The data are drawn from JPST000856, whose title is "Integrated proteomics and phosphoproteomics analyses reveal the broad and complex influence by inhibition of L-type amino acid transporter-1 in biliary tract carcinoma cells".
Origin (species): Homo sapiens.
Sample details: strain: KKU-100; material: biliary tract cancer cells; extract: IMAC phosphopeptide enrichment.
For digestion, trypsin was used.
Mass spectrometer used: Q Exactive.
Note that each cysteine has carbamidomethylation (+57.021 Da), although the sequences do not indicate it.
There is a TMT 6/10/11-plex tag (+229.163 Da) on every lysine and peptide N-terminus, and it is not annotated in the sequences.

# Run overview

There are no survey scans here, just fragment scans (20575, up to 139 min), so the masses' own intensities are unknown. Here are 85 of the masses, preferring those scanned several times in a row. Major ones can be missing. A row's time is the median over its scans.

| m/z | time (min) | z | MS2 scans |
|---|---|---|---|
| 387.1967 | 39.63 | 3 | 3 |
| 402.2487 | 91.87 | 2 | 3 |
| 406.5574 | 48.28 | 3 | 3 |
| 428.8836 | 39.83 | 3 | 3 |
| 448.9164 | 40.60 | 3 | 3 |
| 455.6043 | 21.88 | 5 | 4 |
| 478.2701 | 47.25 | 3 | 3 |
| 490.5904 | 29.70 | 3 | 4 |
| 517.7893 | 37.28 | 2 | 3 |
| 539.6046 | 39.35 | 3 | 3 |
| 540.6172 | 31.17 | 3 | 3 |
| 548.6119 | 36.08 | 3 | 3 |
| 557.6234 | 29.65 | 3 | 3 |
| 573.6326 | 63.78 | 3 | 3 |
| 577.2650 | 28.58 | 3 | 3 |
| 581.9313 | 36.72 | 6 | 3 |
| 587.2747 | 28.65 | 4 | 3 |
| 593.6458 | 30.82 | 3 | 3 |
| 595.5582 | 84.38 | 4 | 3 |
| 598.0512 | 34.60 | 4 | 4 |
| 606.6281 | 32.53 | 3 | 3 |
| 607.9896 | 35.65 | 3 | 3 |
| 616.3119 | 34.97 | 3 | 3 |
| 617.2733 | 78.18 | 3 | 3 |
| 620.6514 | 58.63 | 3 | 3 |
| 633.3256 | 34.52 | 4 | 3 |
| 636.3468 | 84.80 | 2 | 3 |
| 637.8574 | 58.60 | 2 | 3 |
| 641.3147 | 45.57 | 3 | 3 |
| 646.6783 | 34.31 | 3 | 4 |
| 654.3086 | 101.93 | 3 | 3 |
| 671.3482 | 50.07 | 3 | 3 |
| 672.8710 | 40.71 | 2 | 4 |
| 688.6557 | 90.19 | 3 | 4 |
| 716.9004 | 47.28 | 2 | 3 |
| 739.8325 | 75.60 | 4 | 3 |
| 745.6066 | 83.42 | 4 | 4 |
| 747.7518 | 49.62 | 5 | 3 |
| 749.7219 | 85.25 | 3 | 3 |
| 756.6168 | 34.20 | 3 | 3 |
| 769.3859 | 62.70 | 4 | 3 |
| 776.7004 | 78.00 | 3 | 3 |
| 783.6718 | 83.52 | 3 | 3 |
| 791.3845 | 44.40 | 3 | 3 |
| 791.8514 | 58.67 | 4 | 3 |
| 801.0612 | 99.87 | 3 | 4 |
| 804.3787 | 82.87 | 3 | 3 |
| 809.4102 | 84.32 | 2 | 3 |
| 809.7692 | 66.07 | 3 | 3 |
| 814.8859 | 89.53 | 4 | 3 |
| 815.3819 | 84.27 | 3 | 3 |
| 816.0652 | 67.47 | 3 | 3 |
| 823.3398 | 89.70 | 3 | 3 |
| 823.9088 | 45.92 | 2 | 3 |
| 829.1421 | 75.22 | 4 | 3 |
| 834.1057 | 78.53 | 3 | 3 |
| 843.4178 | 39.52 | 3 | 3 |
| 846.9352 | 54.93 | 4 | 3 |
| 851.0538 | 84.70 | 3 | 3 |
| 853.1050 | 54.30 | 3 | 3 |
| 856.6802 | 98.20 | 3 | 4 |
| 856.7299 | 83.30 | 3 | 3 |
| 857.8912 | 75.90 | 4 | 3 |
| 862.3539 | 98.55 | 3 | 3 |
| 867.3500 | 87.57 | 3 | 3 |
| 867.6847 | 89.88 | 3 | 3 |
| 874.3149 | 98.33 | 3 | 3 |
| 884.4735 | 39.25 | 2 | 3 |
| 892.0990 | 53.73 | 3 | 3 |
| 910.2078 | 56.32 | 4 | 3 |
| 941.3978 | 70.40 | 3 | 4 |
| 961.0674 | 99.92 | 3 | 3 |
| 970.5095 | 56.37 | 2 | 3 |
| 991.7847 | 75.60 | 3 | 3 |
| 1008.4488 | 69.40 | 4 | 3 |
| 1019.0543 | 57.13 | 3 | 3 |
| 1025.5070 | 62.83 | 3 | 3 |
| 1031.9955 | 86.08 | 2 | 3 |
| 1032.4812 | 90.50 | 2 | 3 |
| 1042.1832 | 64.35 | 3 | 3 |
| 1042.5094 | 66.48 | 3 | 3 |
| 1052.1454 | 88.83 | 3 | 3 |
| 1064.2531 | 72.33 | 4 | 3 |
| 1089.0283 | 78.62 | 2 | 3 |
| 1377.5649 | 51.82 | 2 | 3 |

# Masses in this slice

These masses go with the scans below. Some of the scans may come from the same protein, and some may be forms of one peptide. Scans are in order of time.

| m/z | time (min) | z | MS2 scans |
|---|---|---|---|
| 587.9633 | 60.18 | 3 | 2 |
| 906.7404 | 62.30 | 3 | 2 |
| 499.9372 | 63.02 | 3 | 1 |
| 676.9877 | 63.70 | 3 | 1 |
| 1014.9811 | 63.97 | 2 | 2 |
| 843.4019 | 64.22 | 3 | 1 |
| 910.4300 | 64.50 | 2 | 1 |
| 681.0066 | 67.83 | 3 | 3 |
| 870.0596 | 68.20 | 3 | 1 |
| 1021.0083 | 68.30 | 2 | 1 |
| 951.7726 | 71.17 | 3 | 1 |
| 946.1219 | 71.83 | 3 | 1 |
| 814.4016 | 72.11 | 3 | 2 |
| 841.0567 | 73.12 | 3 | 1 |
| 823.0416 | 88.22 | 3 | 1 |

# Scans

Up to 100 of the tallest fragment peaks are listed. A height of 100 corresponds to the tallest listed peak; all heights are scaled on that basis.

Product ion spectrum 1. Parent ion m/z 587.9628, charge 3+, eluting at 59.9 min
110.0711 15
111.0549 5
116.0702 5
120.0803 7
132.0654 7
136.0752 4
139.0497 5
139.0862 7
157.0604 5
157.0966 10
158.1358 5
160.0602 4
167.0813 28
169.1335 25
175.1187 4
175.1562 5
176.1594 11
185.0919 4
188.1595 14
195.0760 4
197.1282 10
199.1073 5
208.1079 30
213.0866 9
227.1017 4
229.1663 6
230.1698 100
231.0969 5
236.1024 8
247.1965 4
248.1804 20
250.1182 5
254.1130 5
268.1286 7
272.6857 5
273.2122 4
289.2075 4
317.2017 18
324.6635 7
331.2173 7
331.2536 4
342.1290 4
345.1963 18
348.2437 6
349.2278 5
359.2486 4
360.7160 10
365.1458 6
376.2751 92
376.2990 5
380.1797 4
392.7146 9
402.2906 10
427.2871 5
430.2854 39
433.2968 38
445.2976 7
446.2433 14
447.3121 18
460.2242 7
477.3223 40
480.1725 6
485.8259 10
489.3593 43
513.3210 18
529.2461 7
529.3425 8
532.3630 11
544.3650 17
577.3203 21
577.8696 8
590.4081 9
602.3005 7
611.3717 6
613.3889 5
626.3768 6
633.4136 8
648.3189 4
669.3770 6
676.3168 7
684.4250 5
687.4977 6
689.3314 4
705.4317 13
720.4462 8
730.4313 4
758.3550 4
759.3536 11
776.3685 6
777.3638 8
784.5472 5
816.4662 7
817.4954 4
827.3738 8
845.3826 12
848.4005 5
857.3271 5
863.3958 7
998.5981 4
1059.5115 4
Proposed peptide: SLM[Oxidation]SS[Phospho]PEDLTK
Probability: 0.85
Lower-ranked matches: SLM[Oxidation]S[Phospho]SPEDLTK (0.10)
The doubt is over which residue is modified.
Fragment matches for the first candidate: whole tag = 230.1698 | a1 = 289.2075 | b1 = 317.2017 | PED internal = 342.1290 | y1-NH3 = 359.2486 | y1 = 376.2751 | a2 = 402.2906 | b2 = 430.2854 | y2 = 477.3223 | b3-CH4SO = 513.3210 | b3 = 577.3203 | y3 = 590.4081 | y4 = 705.4317 | y5-H2O = 816.4662

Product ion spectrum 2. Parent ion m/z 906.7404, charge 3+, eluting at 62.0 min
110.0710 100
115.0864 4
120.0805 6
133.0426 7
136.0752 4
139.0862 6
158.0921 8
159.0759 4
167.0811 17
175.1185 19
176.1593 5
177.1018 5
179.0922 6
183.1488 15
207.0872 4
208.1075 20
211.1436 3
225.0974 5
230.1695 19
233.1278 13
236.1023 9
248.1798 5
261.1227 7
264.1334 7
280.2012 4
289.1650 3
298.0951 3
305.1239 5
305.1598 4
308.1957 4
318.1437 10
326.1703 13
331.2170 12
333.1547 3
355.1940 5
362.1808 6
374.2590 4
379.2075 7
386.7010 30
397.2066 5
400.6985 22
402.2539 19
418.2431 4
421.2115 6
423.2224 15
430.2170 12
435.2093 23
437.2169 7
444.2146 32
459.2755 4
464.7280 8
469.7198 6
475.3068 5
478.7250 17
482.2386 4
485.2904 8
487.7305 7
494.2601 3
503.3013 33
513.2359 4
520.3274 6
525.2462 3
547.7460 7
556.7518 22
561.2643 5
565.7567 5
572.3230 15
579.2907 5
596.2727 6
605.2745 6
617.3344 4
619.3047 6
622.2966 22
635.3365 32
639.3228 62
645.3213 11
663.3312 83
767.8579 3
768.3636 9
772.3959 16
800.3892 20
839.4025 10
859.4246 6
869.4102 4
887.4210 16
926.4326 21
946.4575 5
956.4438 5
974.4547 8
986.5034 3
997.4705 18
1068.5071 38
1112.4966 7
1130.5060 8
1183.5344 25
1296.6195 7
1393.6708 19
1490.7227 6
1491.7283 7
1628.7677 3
Proposed peptide: TATCHSSSS[Phospho]PPIDAASAEPYGFR
Probability: 0.80
Lower-ranked matches: TATCHSSS[Phospho]SPPIDAASAEPYGFR (0.15)
The doubt is over which residue is modified.
Fragment matches for the first candidate: imm. H = 110.0710 | imm. F = 120.0805 | imm. C(cam) = 133.0426 | imm. Y = 136.0752 | y1-NH3 = 158.0921 | AS internal = 159.0759 | y1 = 175.1185 | PI-CO internal = 183.1488 | HS-H2O internal = 207.0872 | PI internal = 211.1436 | HS internal = 225.0974 | whole tag = 230.1695 | PY-CO internal = 233.1278 | PY internal = 261.1227 | CH internal = 298.0951 | y2-NH3 = 305.1598 | PPI internal = 308.1957 | PYG internal = 318.1437 | PID internal = 326.1703 | b1 = 331.2170 | y3-NH3 = 362.1808 | a2 = 374.2590 | y3 = 379.2075 | PIDA internal = 397.2066 | b5++ = 400.6985 | b2 = 402.2539 | PPID internal = 423.2224 | b6-H2O++ = 435.2093 | b6++ = 444.2146 | a3 = 475.3068 | b7-H2O++ = 478.7250 | b3-H2O = 485.2904 | b7++ = 487.7305 | PPIDA internal = 494.2601 | b3 = 503.3013 | y4-NH3 = 525.2462 | b9-H3PO4++ = 565.7567 | y5-NH3 = 622.2966 | a4 = 635.3365 | y5 = 639.3228 | b4-H2O = 645.3213 | b4 = 663.3312 | y6 = 768.3636 | a5 = 772.3959 | b5 = 800.3892 | y7 = 839.4025 | a6 = 859.4246 | b6-H2O = 869.4102 | b6 = 887.4210 | y8 = 926.4326 | a7 = 946.4575 | b7-H2O = 956.4438 | b7 = 974.4547 | y9 = 997.4705 | y10 = 1068.5071 | b9-H3PO4 = 1130.5060 | y11 = 1183.5344 | y12 = 1296.6195 | y13 = 1393.6708 | y14 = 1490.7227 | y14 M+1 = 1491.7283

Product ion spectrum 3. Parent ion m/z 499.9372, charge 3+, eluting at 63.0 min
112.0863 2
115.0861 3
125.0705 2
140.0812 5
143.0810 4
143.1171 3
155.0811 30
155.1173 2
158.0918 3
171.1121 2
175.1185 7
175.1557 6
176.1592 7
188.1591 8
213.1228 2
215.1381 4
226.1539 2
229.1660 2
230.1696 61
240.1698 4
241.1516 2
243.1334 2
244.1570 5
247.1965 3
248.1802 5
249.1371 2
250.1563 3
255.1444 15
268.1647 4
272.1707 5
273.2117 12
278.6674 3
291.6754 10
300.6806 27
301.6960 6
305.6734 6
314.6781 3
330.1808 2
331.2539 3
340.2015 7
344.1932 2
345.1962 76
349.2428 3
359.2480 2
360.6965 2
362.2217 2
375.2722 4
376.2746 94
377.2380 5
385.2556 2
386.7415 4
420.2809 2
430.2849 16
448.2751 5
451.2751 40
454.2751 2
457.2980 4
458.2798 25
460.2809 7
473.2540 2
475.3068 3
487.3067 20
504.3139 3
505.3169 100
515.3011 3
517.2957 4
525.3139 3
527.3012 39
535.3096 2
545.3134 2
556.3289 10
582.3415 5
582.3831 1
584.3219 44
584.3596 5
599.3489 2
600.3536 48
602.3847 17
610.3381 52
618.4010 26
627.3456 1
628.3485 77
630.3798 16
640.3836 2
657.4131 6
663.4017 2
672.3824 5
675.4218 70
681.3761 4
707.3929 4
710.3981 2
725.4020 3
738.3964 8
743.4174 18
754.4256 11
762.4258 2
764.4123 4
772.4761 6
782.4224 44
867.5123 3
Proposed peptide: DLST[Phospho]PGLEK
Probability: 0.70
Lower-ranked matches: DLS[Phospho]TPGLEK (0.25)
The doubt is over which residue is modified.
Fragment matches for the first candidate: GL-CO internal = 143.1171 | PG internal = 155.0811 | GL internal = 171.1121 | LE-CO internal = 215.1381 | whole tag = 230.1696 | LE internal = 243.1334 | y2-H2O++ = 244.1570 | PGL internal = 268.1647 | b1 = 345.1962 | y1-NH3 = 359.2480 | y1 = 376.2746 | y5++ = 386.7415 | a2 = 430.2849 | b2 = 458.2798 | y2-H2O = 487.3067 | y2 = 505.3169 | b3-H2O = 527.3012 | b3 = 545.3134 | y3 = 618.4010 | b4-H3PO4 = 628.3485 | y4-H2O = 657.4131 | y4 = 675.4218 | b5-H3PO4 = 725.4020 | y5 = 772.4761 | b6-H3PO4 = 782.4224

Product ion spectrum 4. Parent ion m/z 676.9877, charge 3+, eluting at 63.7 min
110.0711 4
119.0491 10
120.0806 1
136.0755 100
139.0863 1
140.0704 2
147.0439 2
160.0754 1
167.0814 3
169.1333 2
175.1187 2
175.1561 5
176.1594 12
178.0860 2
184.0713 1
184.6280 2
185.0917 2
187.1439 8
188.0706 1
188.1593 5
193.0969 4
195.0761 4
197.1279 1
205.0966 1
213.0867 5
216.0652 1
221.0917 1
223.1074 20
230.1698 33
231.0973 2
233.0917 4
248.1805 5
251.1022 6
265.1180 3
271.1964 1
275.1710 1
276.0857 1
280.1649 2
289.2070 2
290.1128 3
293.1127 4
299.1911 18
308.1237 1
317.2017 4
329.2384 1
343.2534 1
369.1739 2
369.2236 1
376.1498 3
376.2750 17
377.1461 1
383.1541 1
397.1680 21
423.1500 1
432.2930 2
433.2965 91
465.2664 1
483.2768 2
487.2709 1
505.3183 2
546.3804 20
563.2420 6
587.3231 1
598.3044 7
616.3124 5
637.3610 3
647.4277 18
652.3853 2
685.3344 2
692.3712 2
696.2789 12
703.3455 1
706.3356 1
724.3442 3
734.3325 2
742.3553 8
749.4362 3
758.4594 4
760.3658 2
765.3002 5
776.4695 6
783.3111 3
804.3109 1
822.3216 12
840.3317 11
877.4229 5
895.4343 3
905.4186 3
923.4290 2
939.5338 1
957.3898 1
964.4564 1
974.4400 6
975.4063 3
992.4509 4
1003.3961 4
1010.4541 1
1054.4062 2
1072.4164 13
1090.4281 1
Proposed peptide: S[Phospho]PSDSGYSYETIGK
Probability: 0.95
Fragment matches: imm. Y = 136.0755 | PS-H2O internal = 167.0814 | PS internal = 185.0917 | GY-CO internal = 193.0969 | ET-H2O internal = 213.0867 | GY internal = 221.0917 | YS-CO internal = 223.1074 | whole tag = 230.1698 | ET internal = 231.0973 | YS-H2O internal = 233.0917 | YS internal = 251.1022 | YE-CO internal = 265.1180 | SGY-H2O internal = 290.1128 | YE internal = 293.1127 | SGY internal = 308.1237 | a1 = 369.1739 | y1 = 376.2750 | b1 = 397.1680 | DSGY internal = 423.1500 | y2 = 433.2965 | b3-H3PO4 = 483.2768 | y3 = 546.3804 | b3-H2O = 563.2420 | b4-H3PO4 = 598.3044 | y4 = 647.4277 | b5-H3PO4 = 685.3344 | b4 = 696.2789 | b6-H3PO4 = 742.3553 | y5-H2O = 758.4594 | b5-H2O = 765.3002 | y5 = 776.4695 | b5 = 783.3111 | b6-H2O = 822.3216 | b6 = 840.3317 | b7-H3PO4 = 905.4186 | y6 = 939.5338 | a7 = 975.4063 | b8-H3PO4 = 992.4509 | b7 = 1003.3961 | b8-H2O = 1072.4164 | b8 = 1090.4281

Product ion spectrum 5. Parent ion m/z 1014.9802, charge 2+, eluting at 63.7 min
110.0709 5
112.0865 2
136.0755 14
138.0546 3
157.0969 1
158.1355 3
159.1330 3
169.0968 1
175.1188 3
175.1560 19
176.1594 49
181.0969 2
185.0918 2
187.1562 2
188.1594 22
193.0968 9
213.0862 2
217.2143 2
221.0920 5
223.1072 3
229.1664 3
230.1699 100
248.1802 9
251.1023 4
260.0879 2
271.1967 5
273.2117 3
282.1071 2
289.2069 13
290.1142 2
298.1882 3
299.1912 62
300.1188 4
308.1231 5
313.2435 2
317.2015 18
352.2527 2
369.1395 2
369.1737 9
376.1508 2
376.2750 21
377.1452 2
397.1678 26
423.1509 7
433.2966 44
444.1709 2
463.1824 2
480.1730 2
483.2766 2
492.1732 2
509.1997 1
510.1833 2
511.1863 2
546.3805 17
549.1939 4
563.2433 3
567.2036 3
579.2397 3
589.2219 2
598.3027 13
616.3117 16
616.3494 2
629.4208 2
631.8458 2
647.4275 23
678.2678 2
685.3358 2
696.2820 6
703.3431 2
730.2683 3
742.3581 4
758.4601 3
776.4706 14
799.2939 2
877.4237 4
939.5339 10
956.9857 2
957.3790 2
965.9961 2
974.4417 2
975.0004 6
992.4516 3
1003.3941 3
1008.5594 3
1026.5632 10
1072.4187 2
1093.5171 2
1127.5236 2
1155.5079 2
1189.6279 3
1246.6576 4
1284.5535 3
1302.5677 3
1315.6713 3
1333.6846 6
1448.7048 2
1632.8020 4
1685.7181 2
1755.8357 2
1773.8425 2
The same neutral mass as scan 4, at another charge and at about the same time. Shared peaks include that scan's b4, b7, y1, y2, y3, y4, y5 and y6.
Proposed peptide: S[Phospho]PSDSGYSYETIGK
Probability: 0.99
Fragment matches: imm. Y = 136.0755 | whole tag = 230.1699 | DSG internal = 260.0879 | PSD-H2O internal = 282.1071 | SGY-H2O internal = 290.1142 | PSD internal = 300.1188 | SGY internal = 308.1231 | a1 = 369.1737 | y1 = 376.2750 | b1 = 397.1678 | DSGY internal = 423.1509 | y2 = 433.2966 | PSDSG internal = 444.1709 | b3-H3PO4 = 483.2766 | y3 = 546.3805 | b3-H2O = 563.2433 | b4-H3PO4 = 598.3027 | y4-H2O = 629.4208 | y4 = 647.4275 | b4-H2O = 678.2678 | b5-H3PO4 = 685.3358 | b4 = 696.2820 | b6-H3PO4 = 742.3581 | y5-H2O = 758.4601 | y5 = 776.4706 | y6 = 939.5339 | precursor-H3PO4++ = 965.9961 | b8-H3PO4 = 992.4516 | b7 = 1003.3941 | y7-H2O = 1008.5594 | y7 = 1026.5632 | b8-H2O = 1072.4187 | b9-H3PO4 = 1155.5079 | y8 = 1189.6279 | y9 = 1246.6576 | b10-H3PO4 = 1284.5535 | y10-H2O = 1315.6713 | y10 = 1333.6846 | y11 = 1448.7048 | y13 = 1632.8020

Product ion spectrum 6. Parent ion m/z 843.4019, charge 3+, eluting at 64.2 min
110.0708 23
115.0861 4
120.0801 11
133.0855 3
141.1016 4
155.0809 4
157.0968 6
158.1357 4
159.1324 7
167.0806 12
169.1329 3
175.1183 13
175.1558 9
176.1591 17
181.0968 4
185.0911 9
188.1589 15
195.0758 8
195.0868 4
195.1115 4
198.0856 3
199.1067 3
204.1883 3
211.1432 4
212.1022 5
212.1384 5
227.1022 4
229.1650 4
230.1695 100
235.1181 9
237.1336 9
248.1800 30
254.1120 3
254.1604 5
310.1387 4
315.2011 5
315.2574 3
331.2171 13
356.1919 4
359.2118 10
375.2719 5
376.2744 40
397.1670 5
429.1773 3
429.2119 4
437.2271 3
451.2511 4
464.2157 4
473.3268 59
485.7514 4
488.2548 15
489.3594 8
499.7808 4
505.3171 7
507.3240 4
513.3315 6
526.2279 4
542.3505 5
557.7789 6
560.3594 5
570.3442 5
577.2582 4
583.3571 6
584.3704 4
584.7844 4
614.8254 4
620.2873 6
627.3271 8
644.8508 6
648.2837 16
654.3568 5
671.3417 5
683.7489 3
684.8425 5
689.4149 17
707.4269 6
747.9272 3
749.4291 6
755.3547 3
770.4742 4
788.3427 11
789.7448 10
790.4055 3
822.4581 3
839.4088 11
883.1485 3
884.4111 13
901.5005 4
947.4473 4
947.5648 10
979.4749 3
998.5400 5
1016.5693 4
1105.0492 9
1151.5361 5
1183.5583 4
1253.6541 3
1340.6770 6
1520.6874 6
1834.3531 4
Proposed peptide: EECPRPM[Oxidation]SIS[Phospho]PPDFSPK
Probability: 0.95
Fragment matches: imm. F = 120.0801 | whole tag = 230.1695 | PPD internal = 310.1387 | a1 = 331.2171 | b1 = 359.2118 | y1 = 376.2744 | y6-H2O++ = 451.2511 | y2 = 473.3268 | b2 = 488.2548 | y7-H2O++ = 499.7808 | y3-H2O = 542.3505 | y3 = 560.3594 | a3 = 620.2873 | b3 = 648.2837 | y4-H2O = 689.4149 | y4 = 707.4269 | y5 = 822.4581 | b5-NH3 = 884.4111 | y6-H2O = 901.5005 | y7-H2O = 998.5400 | y8 = 1183.5583

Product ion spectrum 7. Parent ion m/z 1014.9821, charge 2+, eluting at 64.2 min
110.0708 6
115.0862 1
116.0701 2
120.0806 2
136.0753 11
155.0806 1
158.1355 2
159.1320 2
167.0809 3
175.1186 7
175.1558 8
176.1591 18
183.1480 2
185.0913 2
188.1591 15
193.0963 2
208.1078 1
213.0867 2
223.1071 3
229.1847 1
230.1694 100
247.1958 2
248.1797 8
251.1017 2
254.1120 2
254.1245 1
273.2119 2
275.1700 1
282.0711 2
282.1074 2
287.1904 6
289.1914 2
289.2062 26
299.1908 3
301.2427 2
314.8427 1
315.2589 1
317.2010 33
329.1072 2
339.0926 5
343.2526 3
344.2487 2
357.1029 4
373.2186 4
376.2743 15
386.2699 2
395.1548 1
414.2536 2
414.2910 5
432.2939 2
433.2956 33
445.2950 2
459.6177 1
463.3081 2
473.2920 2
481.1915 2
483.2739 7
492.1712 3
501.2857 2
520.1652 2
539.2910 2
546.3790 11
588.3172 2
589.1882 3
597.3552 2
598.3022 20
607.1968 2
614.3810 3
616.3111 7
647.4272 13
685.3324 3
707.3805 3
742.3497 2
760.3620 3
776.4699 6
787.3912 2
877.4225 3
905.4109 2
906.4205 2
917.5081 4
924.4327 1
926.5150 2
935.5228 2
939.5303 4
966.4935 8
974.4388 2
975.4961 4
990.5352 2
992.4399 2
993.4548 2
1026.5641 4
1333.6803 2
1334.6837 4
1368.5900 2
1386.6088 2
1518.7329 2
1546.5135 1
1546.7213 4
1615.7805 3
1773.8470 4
Same precursor as scan 5. A modification may sit on another residue here, which would move the fragments between the two sites. The peaks in common include scan 5's y1, y2, y3, y4, y5, y6 and y7.
Proposed peptide: SPSDS[Phospho]GYSYETIGK
Probability: 0.85
Lower-ranked matches: SPSDSGY[Phospho]SYETIGK (0.05)
The doubt is over which residue is modified.
Fragment matches for the first candidate: imm. Y = 136.0753 | whole tag = 230.1694 | a1 = 289.2062 | b1 = 317.2010 | y1 = 376.2743 | b2 = 414.2536 | y2 = 433.2956 | a3 = 473.2920 | SYET internal = 481.1915 | b3-H2O = 483.2739 | b3 = 501.2857 | y3 = 546.3790 | a4 = 588.3172 | b4-H2O = 598.3022 | b4 = 616.3111 | y4 = 647.4272 | b5-H3PO4 = 685.3324 | b6-H3PO4 = 742.3497 | y5 = 776.4699 | b7-H3PO4 = 905.4109 | b7-H3PO4 M+1 = 906.4205 | y6 = 939.5303 | b8-H3PO4 = 992.4399 | y7 = 1026.5641

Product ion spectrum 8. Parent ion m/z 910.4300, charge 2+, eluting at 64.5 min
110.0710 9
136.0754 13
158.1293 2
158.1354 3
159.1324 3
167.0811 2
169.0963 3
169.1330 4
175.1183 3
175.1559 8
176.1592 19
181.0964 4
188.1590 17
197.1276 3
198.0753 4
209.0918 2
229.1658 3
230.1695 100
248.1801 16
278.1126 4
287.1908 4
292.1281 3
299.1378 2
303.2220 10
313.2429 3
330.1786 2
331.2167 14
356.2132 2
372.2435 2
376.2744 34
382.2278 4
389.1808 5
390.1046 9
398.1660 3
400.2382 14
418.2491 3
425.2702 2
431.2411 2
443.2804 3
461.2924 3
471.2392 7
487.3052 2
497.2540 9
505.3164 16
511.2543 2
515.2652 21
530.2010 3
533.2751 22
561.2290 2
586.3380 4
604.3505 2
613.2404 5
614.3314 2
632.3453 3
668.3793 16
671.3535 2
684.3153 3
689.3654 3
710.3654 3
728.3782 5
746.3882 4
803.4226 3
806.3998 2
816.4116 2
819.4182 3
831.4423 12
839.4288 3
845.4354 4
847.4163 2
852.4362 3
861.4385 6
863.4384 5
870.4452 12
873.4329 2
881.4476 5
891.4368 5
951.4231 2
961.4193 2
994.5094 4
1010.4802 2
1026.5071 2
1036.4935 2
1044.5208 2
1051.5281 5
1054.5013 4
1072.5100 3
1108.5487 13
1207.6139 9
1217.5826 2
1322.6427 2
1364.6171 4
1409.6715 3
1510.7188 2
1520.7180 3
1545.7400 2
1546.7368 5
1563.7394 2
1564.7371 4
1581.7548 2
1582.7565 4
Proposed peptide: TS[Phospho]DVGGYYYEK
Probability: 0.90
Lower-ranked matches: T[Phospho]SDVGGYYYEK (0.05)
The doubt is over which residue is modified.
Fragment matches for the first candidate: imm. Y = 136.0754 | whole tag = 230.1695 | GGY internal = 278.1126 | a1 = 303.2220 | b1 = 331.2167 | y1 = 376.2744 | b2-H3PO4 = 400.2382 | y2-H2O = 487.3052 | y2 = 505.3164 | b3-H3PO4 = 515.2652 | b3 = 613.2404 | b4-H3PO4 = 614.3314 | y3 = 668.3793 | b5-H3PO4 = 671.3535 | b6-H3PO4 = 728.3782 | y4 = 831.4423 | precursor-H3PO4++ = 861.4385 | b7-H3PO4 = 891.4368 | y5 = 994.5094 | y6 = 1051.5281 | b8-H3PO4 = 1054.5013 | y7 = 1108.5487 | y8 = 1207.6139 | y9 = 1322.6427

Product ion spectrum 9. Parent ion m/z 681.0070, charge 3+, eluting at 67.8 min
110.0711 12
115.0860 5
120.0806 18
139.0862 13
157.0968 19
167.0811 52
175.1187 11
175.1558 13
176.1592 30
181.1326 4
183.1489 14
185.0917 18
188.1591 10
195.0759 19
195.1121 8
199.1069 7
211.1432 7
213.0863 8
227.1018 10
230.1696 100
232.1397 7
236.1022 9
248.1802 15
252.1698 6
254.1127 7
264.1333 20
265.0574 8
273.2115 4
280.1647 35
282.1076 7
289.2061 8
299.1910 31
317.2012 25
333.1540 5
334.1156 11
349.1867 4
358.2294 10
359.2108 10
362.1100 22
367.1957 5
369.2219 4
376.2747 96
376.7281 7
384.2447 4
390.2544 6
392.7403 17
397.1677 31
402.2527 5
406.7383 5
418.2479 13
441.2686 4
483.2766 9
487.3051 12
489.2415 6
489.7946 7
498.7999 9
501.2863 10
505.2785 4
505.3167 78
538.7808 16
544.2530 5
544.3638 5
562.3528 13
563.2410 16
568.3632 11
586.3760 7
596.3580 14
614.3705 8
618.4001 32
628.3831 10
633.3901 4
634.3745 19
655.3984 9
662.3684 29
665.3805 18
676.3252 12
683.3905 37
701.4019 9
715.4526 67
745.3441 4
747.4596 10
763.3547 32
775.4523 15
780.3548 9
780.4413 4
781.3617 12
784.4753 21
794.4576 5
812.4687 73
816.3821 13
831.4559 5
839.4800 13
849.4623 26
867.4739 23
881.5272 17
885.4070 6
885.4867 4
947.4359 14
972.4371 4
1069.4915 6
Proposed peptide: SPSLS[Phospho]PSPPS[Phospho]PLEK
Probability: 0.50
Lower-ranked matches: S[Phospho]PSLSPSPPS[Phospho]PLEK (0.40); SPSLSPS[Phospho]PPS[Phospho]PLEK (0.05)
The doubt is over which residue is modified.
Fragment matches for the first candidate: whole tag = 230.1696 | a1 = 289.2061 | b1 = 317.2012 | y4++ = 358.2294 | PPS[Phospho] internal = 362.1100 | y1 = 376.2747 | y5-H3PO4++ = 392.7403 | y6-H3PO4++ = 441.2686 | b3-H2O = 483.2766 | y2-H2O = 487.3051 | y7-H3PO4++ = 489.7946 | b3 = 501.2863 | y2 = 505.3167 | y7++ = 538.7808 | a4 = 586.3760 | b4-H2O = 596.3580 | b4 = 614.3705 | y3 = 618.4001 | b5-H3PO4 = 683.3905 | y4 = 715.4526 | b5-H2O = 763.3547 | b6-H3PO4 = 780.4413 | b5 = 781.3617 | y5-H3PO4 = 784.4753 | b7-H3PO4 = 867.4739 | y6-H3PO4 = 881.5272 | b7-H2O = 947.4359

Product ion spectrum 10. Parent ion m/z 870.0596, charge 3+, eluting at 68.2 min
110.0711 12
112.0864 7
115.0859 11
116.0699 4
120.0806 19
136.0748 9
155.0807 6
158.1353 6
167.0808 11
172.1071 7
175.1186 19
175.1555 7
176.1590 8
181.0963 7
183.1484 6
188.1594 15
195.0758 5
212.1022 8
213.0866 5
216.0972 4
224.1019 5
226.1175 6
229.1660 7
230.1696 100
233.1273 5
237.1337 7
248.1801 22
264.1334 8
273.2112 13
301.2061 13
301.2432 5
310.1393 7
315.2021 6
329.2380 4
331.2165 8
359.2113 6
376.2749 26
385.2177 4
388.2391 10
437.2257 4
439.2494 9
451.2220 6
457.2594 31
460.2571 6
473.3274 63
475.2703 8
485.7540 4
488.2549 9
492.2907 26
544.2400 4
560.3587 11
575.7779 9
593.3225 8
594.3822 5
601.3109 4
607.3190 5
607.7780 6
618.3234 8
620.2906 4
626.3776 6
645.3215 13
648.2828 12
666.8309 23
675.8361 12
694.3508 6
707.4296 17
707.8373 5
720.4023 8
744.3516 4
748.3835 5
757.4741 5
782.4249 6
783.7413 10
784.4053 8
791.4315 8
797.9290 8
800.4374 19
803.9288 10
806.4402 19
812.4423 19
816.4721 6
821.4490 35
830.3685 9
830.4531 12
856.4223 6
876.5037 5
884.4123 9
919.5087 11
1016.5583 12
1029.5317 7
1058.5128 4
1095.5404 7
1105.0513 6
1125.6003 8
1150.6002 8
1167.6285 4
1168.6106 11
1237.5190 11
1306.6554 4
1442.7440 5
Relative to scan 6, this peptide measures about 79.97 Da heavier. The peaks in common include scan 6's b1, b2, b3, y1, y2, y3 and y4.
Proposed peptide: EECPRPM[Oxidation]S[Phospho]IS[Phospho]PPDFSPK
Probability: 0.99
Fragment matches: imm. R-NH3 = 112.0864 | imm. F = 120.0806 | whole tag = 230.1696 | PPD internal = 310.1393 | a1 = 331.2165 | b1 = 359.2113 | y1 = 376.2749 | b5++ = 451.2220 | y6++ = 460.2571 | y2 = 473.3274 | b2 = 488.2549 | PPDFS internal = 544.2400 | y3 = 560.3587 | b8-H3PO4++ = 607.7780 | a3 = 620.2906 | b3 = 648.2828 | y4 = 707.4296 | b5-NH3 = 884.4123 | y6 = 919.5087 | y7 = 1016.5583

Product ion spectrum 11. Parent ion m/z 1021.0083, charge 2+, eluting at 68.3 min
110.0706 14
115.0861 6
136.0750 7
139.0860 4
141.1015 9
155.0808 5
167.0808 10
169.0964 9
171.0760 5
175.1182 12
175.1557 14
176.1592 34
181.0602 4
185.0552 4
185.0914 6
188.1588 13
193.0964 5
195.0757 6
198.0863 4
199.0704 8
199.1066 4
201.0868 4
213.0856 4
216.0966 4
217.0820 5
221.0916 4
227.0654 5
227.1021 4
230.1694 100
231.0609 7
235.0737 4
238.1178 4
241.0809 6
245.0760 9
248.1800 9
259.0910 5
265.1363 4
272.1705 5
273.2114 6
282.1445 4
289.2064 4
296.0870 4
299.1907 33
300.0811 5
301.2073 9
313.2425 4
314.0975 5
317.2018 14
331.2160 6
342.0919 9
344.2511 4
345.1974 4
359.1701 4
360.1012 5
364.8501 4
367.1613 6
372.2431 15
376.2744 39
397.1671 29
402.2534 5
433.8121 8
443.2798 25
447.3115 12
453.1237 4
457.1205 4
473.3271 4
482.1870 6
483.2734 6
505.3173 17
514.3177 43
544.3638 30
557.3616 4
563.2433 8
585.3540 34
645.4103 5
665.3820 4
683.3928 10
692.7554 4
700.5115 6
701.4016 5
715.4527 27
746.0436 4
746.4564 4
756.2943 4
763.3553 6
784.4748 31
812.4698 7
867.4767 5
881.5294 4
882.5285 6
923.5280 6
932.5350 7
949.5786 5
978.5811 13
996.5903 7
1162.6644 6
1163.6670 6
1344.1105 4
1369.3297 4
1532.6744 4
Proposed peptide: S[Phospho]PSLSPSPPS[Phospho]PLEK
Probability: 0.90
Fragment matches: whole tag = 230.1694 | PSP internal = 282.1445 | y1 = 376.2744 | b1 = 397.1671 | b3-H3PO4 = 483.2734 | y2 = 505.3173 | b3-H2O = 563.2433 | b5-H3PO4 = 683.3928 | y4 = 715.4527 | b5-H2O = 763.3553 | y5-H3PO4 = 784.4748 | b7-H3PO4 = 867.4767 | y6-H3PO4 = 881.5294 | y7-H3PO4 = 978.5811 | y9-H3PO4 = 1162.6644 | y9-H3PO4 M+1 = 1163.6670

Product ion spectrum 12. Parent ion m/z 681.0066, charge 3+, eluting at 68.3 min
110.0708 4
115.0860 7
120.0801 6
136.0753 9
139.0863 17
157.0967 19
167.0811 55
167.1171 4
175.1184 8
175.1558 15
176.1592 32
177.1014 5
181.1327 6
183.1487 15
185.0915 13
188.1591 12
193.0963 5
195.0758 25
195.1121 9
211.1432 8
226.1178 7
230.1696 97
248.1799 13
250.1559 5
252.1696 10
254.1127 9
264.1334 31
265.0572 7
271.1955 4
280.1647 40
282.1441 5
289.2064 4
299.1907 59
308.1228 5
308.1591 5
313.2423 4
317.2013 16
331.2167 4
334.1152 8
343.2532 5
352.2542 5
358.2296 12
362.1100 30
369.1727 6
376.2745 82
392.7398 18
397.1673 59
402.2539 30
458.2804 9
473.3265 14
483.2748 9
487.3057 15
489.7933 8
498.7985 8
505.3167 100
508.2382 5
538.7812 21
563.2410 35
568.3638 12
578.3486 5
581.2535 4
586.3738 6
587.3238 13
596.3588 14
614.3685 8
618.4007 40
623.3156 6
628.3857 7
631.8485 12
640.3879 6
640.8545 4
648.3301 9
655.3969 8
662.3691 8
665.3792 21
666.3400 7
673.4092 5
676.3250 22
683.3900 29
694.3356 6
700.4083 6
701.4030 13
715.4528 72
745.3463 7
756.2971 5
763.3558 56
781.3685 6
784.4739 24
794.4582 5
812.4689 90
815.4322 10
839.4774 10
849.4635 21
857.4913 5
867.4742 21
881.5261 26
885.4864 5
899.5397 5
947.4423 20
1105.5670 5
Same neutral mass as scan 11, at another charge and at about the same time. Recurring here: scan 11's b1, y1, y2 and y4.
Proposed peptide: S[Phospho]PSLSPSPPS[Phospho]PLEK
Probability: 0.95
Fragment matches: PS-CO internal = 157.0967 | PS-H2O internal = 167.0811 | PP-CO internal = 167.1171 | PL-CO internal = 183.1487 | PS internal = 185.0915 | PP internal = 195.1121 | PL internal = 211.1432 | whole tag = 230.1696 | PSP-H2O internal = 264.1334 | PS[Phospho] internal = 265.0572 | PSP internal = 282.1441 | y4++ = 358.2296 | PPS[Phospho] internal = 362.1100 | a1 = 369.1727 | y1 = 376.2745 | y5-H3PO4++ = 392.7398 | b1 = 397.1673 | b3-H3PO4 = 483.2748 | y2-H2O = 487.3057 | y7-H3PO4++ = 489.7933 | y2 = 505.3167 | y7++ = 538.7812 | b3-H2O = 563.2410 | b3 = 581.2535 | b4-H3PO4 = 596.3588 | y3 = 618.4007 | a4 = 666.3400 | b4-H2O = 676.3250 | b5-H3PO4 = 683.3900 | b4 = 694.3356 | y4 = 715.4528 | b5-H2O = 763.3558 | b5 = 781.3685 | y5-H3PO4 = 784.4739 | b7-H3PO4 = 867.4742 | y6-H3PO4 = 881.5261 | b7-H2O = 947.4423

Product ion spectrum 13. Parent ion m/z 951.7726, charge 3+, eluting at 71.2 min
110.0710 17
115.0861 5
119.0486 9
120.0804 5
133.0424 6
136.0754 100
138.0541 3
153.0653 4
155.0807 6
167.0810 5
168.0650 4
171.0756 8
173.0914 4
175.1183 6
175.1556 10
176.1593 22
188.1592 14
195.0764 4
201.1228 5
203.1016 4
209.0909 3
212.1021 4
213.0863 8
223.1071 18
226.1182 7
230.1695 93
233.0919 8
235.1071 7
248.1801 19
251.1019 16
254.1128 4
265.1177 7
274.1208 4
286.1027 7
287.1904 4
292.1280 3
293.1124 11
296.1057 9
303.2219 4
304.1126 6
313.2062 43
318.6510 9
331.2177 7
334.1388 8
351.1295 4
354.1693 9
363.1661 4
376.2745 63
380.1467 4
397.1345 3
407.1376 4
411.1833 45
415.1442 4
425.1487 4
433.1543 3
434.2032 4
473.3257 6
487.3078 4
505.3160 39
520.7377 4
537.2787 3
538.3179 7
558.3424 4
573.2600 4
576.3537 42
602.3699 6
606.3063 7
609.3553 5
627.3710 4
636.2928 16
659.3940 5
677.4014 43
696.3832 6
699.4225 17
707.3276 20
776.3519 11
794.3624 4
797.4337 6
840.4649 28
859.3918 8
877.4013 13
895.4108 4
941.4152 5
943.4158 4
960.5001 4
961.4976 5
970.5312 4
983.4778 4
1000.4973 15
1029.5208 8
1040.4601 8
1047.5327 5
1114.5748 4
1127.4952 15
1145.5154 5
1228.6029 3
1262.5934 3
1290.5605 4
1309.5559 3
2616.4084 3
Proposed peptide: T[Phospho]PQASTYSYETSDLCYTAEK
Probability: 0.99
Fragment matches: imm. C(cam) = 133.0424 | imm. Y = 136.0754 | TA-H2O internal = 155.0807 | TA internal = 173.0914 | YS-CO internal = 223.1071 | PQ internal = 226.1182 | whole tag = 230.1695 | YS-H2O internal = 233.0919 | YS internal = 251.1019 | TY internal = 265.1177 | LC internal = 274.1208 | TSD-H2O internal = 286.1027 | YE internal = 293.1124 | TSD internal = 304.1126 | y1 = 376.2745 | SYE internal = 380.1467 | CYT-H2O internal = 407.1376 | b1 = 411.1833 | CYT internal = 425.1487 | ETSD internal = 433.1543 | y2-H2O = 487.3078 | y2 = 505.3160 | b3-H3PO4 = 538.3179 | y3-H2O = 558.3424 | y3 = 576.3537 | b4-H3PO4 = 609.3553 | b3 = 636.2928 | y4-H2O = 659.3940 | y4 = 677.4014 | b5-H3PO4 = 696.3832 | b4 = 707.3276 | b5-H2O = 776.3519 | b5 = 794.3624 | b6-H3PO4 = 797.4337 | y5 = 840.4649 | b6-H2O = 877.4013 | b6 = 895.4108 | b7-H3PO4 = 960.5001 | y6 = 1000.4973 | b7-H2O = 1040.4601 | b8-H3PO4 = 1047.5327 | b8-H2O = 1127.4952 | y8 = 1228.6029 | b9-H2O = 1290.5605

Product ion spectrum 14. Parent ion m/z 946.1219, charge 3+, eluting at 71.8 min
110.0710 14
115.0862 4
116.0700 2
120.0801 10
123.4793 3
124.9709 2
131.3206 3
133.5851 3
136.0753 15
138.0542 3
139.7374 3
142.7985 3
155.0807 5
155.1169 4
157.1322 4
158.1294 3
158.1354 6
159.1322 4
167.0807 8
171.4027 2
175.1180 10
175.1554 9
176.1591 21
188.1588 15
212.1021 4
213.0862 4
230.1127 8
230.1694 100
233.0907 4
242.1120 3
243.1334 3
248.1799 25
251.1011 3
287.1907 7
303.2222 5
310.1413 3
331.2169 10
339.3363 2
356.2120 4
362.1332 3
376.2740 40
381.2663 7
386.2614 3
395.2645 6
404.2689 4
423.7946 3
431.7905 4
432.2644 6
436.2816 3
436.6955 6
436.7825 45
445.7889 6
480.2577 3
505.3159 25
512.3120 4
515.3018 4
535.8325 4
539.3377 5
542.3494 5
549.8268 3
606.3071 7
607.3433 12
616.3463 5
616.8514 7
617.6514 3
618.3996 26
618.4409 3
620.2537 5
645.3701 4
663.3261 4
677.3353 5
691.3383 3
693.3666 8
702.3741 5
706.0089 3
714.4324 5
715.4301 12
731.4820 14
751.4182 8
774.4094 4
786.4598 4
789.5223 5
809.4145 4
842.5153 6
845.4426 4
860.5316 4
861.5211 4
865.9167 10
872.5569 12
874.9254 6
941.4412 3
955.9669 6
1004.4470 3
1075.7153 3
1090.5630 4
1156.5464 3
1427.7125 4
Proposed peptide: TTKT[Phospho]PEDGDYS[Phospho]YEIIEK
Probability: 0.55
Lower-ranked matches: TTKT[Phospho]PEDGDY[Phospho]SYEIIEK (0.30); TTKT[Phospho]PEDGDYSY[Phospho]EIIEK (0.10)
The doubt is over which residue is modified.
Fragment matches for the first candidate: imm. Y = 136.0753 | whole tag = 230.1694 | a1 = 303.2222 | b1 = 331.2169 | y1 = 376.2740 | b3-H2O++ = 386.2614 | b3++ = 395.2645 | a2 = 404.2689 | b2 = 432.2644 | b4-H3PO4++ = 436.7825 | y2 = 505.3159 | b6-H3PO4++ = 549.8268 | b7-H3PO4++ = 607.3433 | y3 = 618.3996 | y8++ = 677.3353 | b9-H3PO4++ = 693.3666 | y4 = 731.4820 | b3 = 789.5223 | y5-H2O = 842.5153 | y5 = 860.5316 | b4-H3PO4 = 872.5569 | b13-H3PO4++ = 1004.4470 | y10-H3PO4 = 1427.7125

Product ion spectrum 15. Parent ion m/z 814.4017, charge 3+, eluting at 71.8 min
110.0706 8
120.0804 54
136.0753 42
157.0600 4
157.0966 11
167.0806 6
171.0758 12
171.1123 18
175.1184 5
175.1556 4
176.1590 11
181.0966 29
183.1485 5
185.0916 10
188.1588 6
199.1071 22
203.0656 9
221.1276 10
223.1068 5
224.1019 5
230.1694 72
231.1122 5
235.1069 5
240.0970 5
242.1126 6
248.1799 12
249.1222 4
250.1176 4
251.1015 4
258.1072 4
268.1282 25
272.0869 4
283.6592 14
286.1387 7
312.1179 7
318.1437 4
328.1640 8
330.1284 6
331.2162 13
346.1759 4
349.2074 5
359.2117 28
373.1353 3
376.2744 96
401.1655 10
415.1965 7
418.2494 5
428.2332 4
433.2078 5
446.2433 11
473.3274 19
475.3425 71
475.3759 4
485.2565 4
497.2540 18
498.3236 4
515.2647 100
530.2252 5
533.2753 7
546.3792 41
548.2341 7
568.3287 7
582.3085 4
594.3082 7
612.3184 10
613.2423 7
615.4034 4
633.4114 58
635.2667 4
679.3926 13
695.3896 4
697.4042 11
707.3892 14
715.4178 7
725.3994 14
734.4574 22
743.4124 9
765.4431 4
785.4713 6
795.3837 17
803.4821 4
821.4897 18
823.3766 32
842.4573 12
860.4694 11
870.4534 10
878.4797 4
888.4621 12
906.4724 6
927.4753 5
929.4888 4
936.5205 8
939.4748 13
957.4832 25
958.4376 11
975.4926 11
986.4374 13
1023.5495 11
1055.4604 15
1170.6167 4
Proposed peptide: ESS[Phospho]PLYSPTFSDSTSAVK
Probability: 0.95
Fragment matches: imm. F = 120.0804 | imm. Y = 136.0753 | SP-CO internal = 157.0966 | SP-H2O internal = 167.0806 | AV internal = 171.1123 | PT-H2O internal = 181.0966 | SP internal = 185.0916 | PT internal = 199.1071 | SD internal = 203.0656 | TF-CO internal = 221.1276 | YS-CO internal = 223.1068 | whole tag = 230.1694 | TF-H2O internal = 231.1122 | FS internal = 235.1069 | TF internal = 249.1222 | YS internal = 251.1015 | SPT-H2O internal = 268.1282 | SPT internal = 286.1387 | PTF-H2O internal = 328.1640 | a1 = 331.2162 | PTF internal = 346.1759 | b1 = 359.2117 | y1 = 376.2744 | a2 = 418.2494 | b2-H2O = 428.2332 | SPTF internal = 433.2078 | b2 = 446.2433 | y2 = 475.3425 | b3-H3PO4 = 515.2647 | y3 = 546.3792 | PTFSD internal = 548.2341 | b4-H3PO4 = 612.3184 | b3 = 613.2423 | y4-H2O = 615.4034 | y4 = 633.4114 | PTFSDS internal = 635.2667 | b5-H3PO4 = 725.3994 | y5 = 734.4574 | a5 = 795.3837 | y6-H2O = 803.4821 | y6 = 821.4897 | b5 = 823.3766 | b6-H3PO4 = 888.4621 | y15-NH3++ = 906.4724 | y7 = 936.5205 | b7-H3PO4 = 975.4926 | b6 = 986.4374 | y8 = 1023.5495 | b7-H2O = 1055.4604 | y9 = 1170.6167

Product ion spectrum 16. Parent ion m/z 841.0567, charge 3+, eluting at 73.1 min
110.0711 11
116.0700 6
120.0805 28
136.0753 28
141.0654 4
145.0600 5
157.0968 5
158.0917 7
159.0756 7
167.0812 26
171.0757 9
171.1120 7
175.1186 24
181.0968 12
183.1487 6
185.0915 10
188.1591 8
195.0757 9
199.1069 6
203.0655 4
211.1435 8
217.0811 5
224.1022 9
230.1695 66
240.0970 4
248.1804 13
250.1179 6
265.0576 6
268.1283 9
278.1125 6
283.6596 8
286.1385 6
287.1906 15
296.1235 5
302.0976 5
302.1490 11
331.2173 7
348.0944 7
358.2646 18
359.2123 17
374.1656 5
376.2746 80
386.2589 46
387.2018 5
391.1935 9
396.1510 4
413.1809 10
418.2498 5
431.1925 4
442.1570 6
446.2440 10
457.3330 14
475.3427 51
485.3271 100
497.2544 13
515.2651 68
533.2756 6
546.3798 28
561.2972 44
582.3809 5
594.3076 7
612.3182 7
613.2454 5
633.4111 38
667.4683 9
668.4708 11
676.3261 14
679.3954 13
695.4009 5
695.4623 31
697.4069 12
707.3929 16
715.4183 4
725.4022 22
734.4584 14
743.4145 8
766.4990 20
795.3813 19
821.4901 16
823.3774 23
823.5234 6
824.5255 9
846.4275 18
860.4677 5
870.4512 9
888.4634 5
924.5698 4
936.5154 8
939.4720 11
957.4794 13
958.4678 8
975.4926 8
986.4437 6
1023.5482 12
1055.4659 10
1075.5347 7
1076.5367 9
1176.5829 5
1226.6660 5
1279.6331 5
Against scan 15, this peptide measures about 79.97 Da heavier. Recurring here: scan 15's y1, y2, y3, y4, y5, y6, y7 and y8.
Proposed peptide: ESS[Phospho]PLYS[Phospho]PTFSDSTSAVK
Probability: 0.55
Lower-ranked matches: ESS[Phospho]PLYSPT[Phospho]FSDSTSAVK (0.40)
The doubt is over which residue is modified.
Fragment matches for the first candidate: imm. F = 120.0805 | imm. Y = 136.0753 | whole tag = 230.1695 | a1 = 331.2173 | y1-H2O = 358.2646 | b1 = 359.2123 | y1 = 376.2746 | a2 = 418.2498 | b2 = 446.2440 | y2-H2O = 457.3330 | y2 = 475.3427 | b3-H3PO4 = 515.2651 | y3 = 546.3798 | b4-H3PO4 = 612.3182 | b3 = 613.2454 | y4 = 633.4111 | b5-H3PO4 = 725.4022 | y5 = 734.4584 | a5 = 795.3813 | y6 = 821.4901 | b5 = 823.3774 | b6-H3PO4 = 888.4634 | y7 = 936.5154 | b6 = 986.4437 | y8 = 1023.5482 | b7-H3PO4 = 1055.4659

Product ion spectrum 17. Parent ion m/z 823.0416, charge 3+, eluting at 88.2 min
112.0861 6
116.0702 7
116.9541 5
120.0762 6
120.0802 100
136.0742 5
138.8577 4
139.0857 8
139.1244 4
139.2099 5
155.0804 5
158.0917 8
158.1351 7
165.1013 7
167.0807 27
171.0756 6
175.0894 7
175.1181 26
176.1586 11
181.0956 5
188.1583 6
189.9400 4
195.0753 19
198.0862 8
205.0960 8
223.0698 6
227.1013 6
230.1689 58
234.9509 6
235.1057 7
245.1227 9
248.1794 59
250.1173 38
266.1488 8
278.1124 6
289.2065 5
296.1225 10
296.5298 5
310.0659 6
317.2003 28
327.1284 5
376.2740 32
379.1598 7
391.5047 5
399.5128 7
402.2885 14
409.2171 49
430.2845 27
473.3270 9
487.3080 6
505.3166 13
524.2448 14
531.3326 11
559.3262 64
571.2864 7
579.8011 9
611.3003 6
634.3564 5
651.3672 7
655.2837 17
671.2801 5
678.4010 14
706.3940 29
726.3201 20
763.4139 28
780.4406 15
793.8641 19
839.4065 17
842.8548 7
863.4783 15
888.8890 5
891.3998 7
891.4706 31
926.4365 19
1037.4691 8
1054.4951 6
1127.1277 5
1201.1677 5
Proposed peptide: SIEFGQES[Phospho]PEQSLAMDFSR
Probability: 0.99
Fragment matches: imm. R-NH3 = 112.0861 | imm. F = 120.0802 | y1-NH3 = 158.0917 | y1 = 175.1181 | FG internal = 205.0960 | PE internal = 227.1013 | whole tag = 230.1689 | FS internal = 235.1057 | y2-NH3 = 245.1227 | a1 = 289.2065 | b1 = 317.2003 | a2 = 402.2885 | y3 = 409.2171 | b2 = 430.2845 | y4 = 524.2448 | a3 = 531.3326 | b3 = 559.3262 | y5 = 655.2837 | a4 = 678.4010 | b4 = 706.3940 | y6 = 726.3201 | b5 = 763.4139 | y7 = 839.4065 | a6 = 863.4783 | b6 = 891.4706 | y8 = 926.4365 | y9-NH3 = 1037.4691 | y9 = 1054.4951

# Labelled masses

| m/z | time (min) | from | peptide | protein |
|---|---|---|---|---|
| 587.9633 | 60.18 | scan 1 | SLM[Oxidation]SS[Phospho]PEDLTK (site uncertain) | MAP1B |
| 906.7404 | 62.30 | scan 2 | TATCHSSSS[Phospho]PPIDAASAEPYGFR (site uncertain) | MAP1B |
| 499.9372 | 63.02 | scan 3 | DLST[Phospho]PGLEK (site uncertain) | MAP1B |
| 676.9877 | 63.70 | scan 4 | S[Phospho]PSDSGYSYETIGK | MAP1B |
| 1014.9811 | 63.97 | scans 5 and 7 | S[Phospho]PSDSGYSYETIGK | MAP1B |
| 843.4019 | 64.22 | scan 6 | EECPRPM[Oxidation]SIS[Phospho]PPDFSPK | MAP1B |
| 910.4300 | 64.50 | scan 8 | TS[Phospho]DVGGYYYEK (site uncertain) | MAP1B |
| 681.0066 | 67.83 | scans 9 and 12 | S[Phospho]PSLSPSPPS[Phospho]PLEK | MAP1B |
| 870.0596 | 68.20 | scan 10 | EECPRPM[Oxidation]S[Phospho]IS[Phospho]PPDFSPK | MAP1B |
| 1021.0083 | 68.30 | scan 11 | S[Phospho]PSLSPSPPS[Phospho]PLEK | MAP1B |
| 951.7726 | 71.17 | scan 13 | T[Phospho]PQASTYSYETSDLCYTAEK | MAP1B |
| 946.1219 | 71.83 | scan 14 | TTKT[Phospho]PEDGDYS[Phospho]YEIIEK (site uncertain) | MAP1B |
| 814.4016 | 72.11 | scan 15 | ESS[Phospho]PLYSPTFSDSTSAVK | MAP1B |
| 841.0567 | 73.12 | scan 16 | ESS[Phospho]PLYS[Phospho]PTFSDSTSAVK (site uncertain) | MAP1B |
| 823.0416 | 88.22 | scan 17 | SIEFGQES[Phospho]PEQSLAMDFSR | MAP1B |

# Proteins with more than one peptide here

- Scans 1, 2, 3, 4, 5, 6, 7, 8, 9, 10, 11, 12, 13, 14, 15, 16 and 17: 11 peptides of Microtubule-associated protein 1B (MAP1B, P46821). These scans cover residues 828-838, 1256-1269, 1611-1627, 1646-1664, 1791-1808, 1811-1833, 1850-1858, 1898-1908, 1915-1945 and 2051-2070 of its 2468 residues.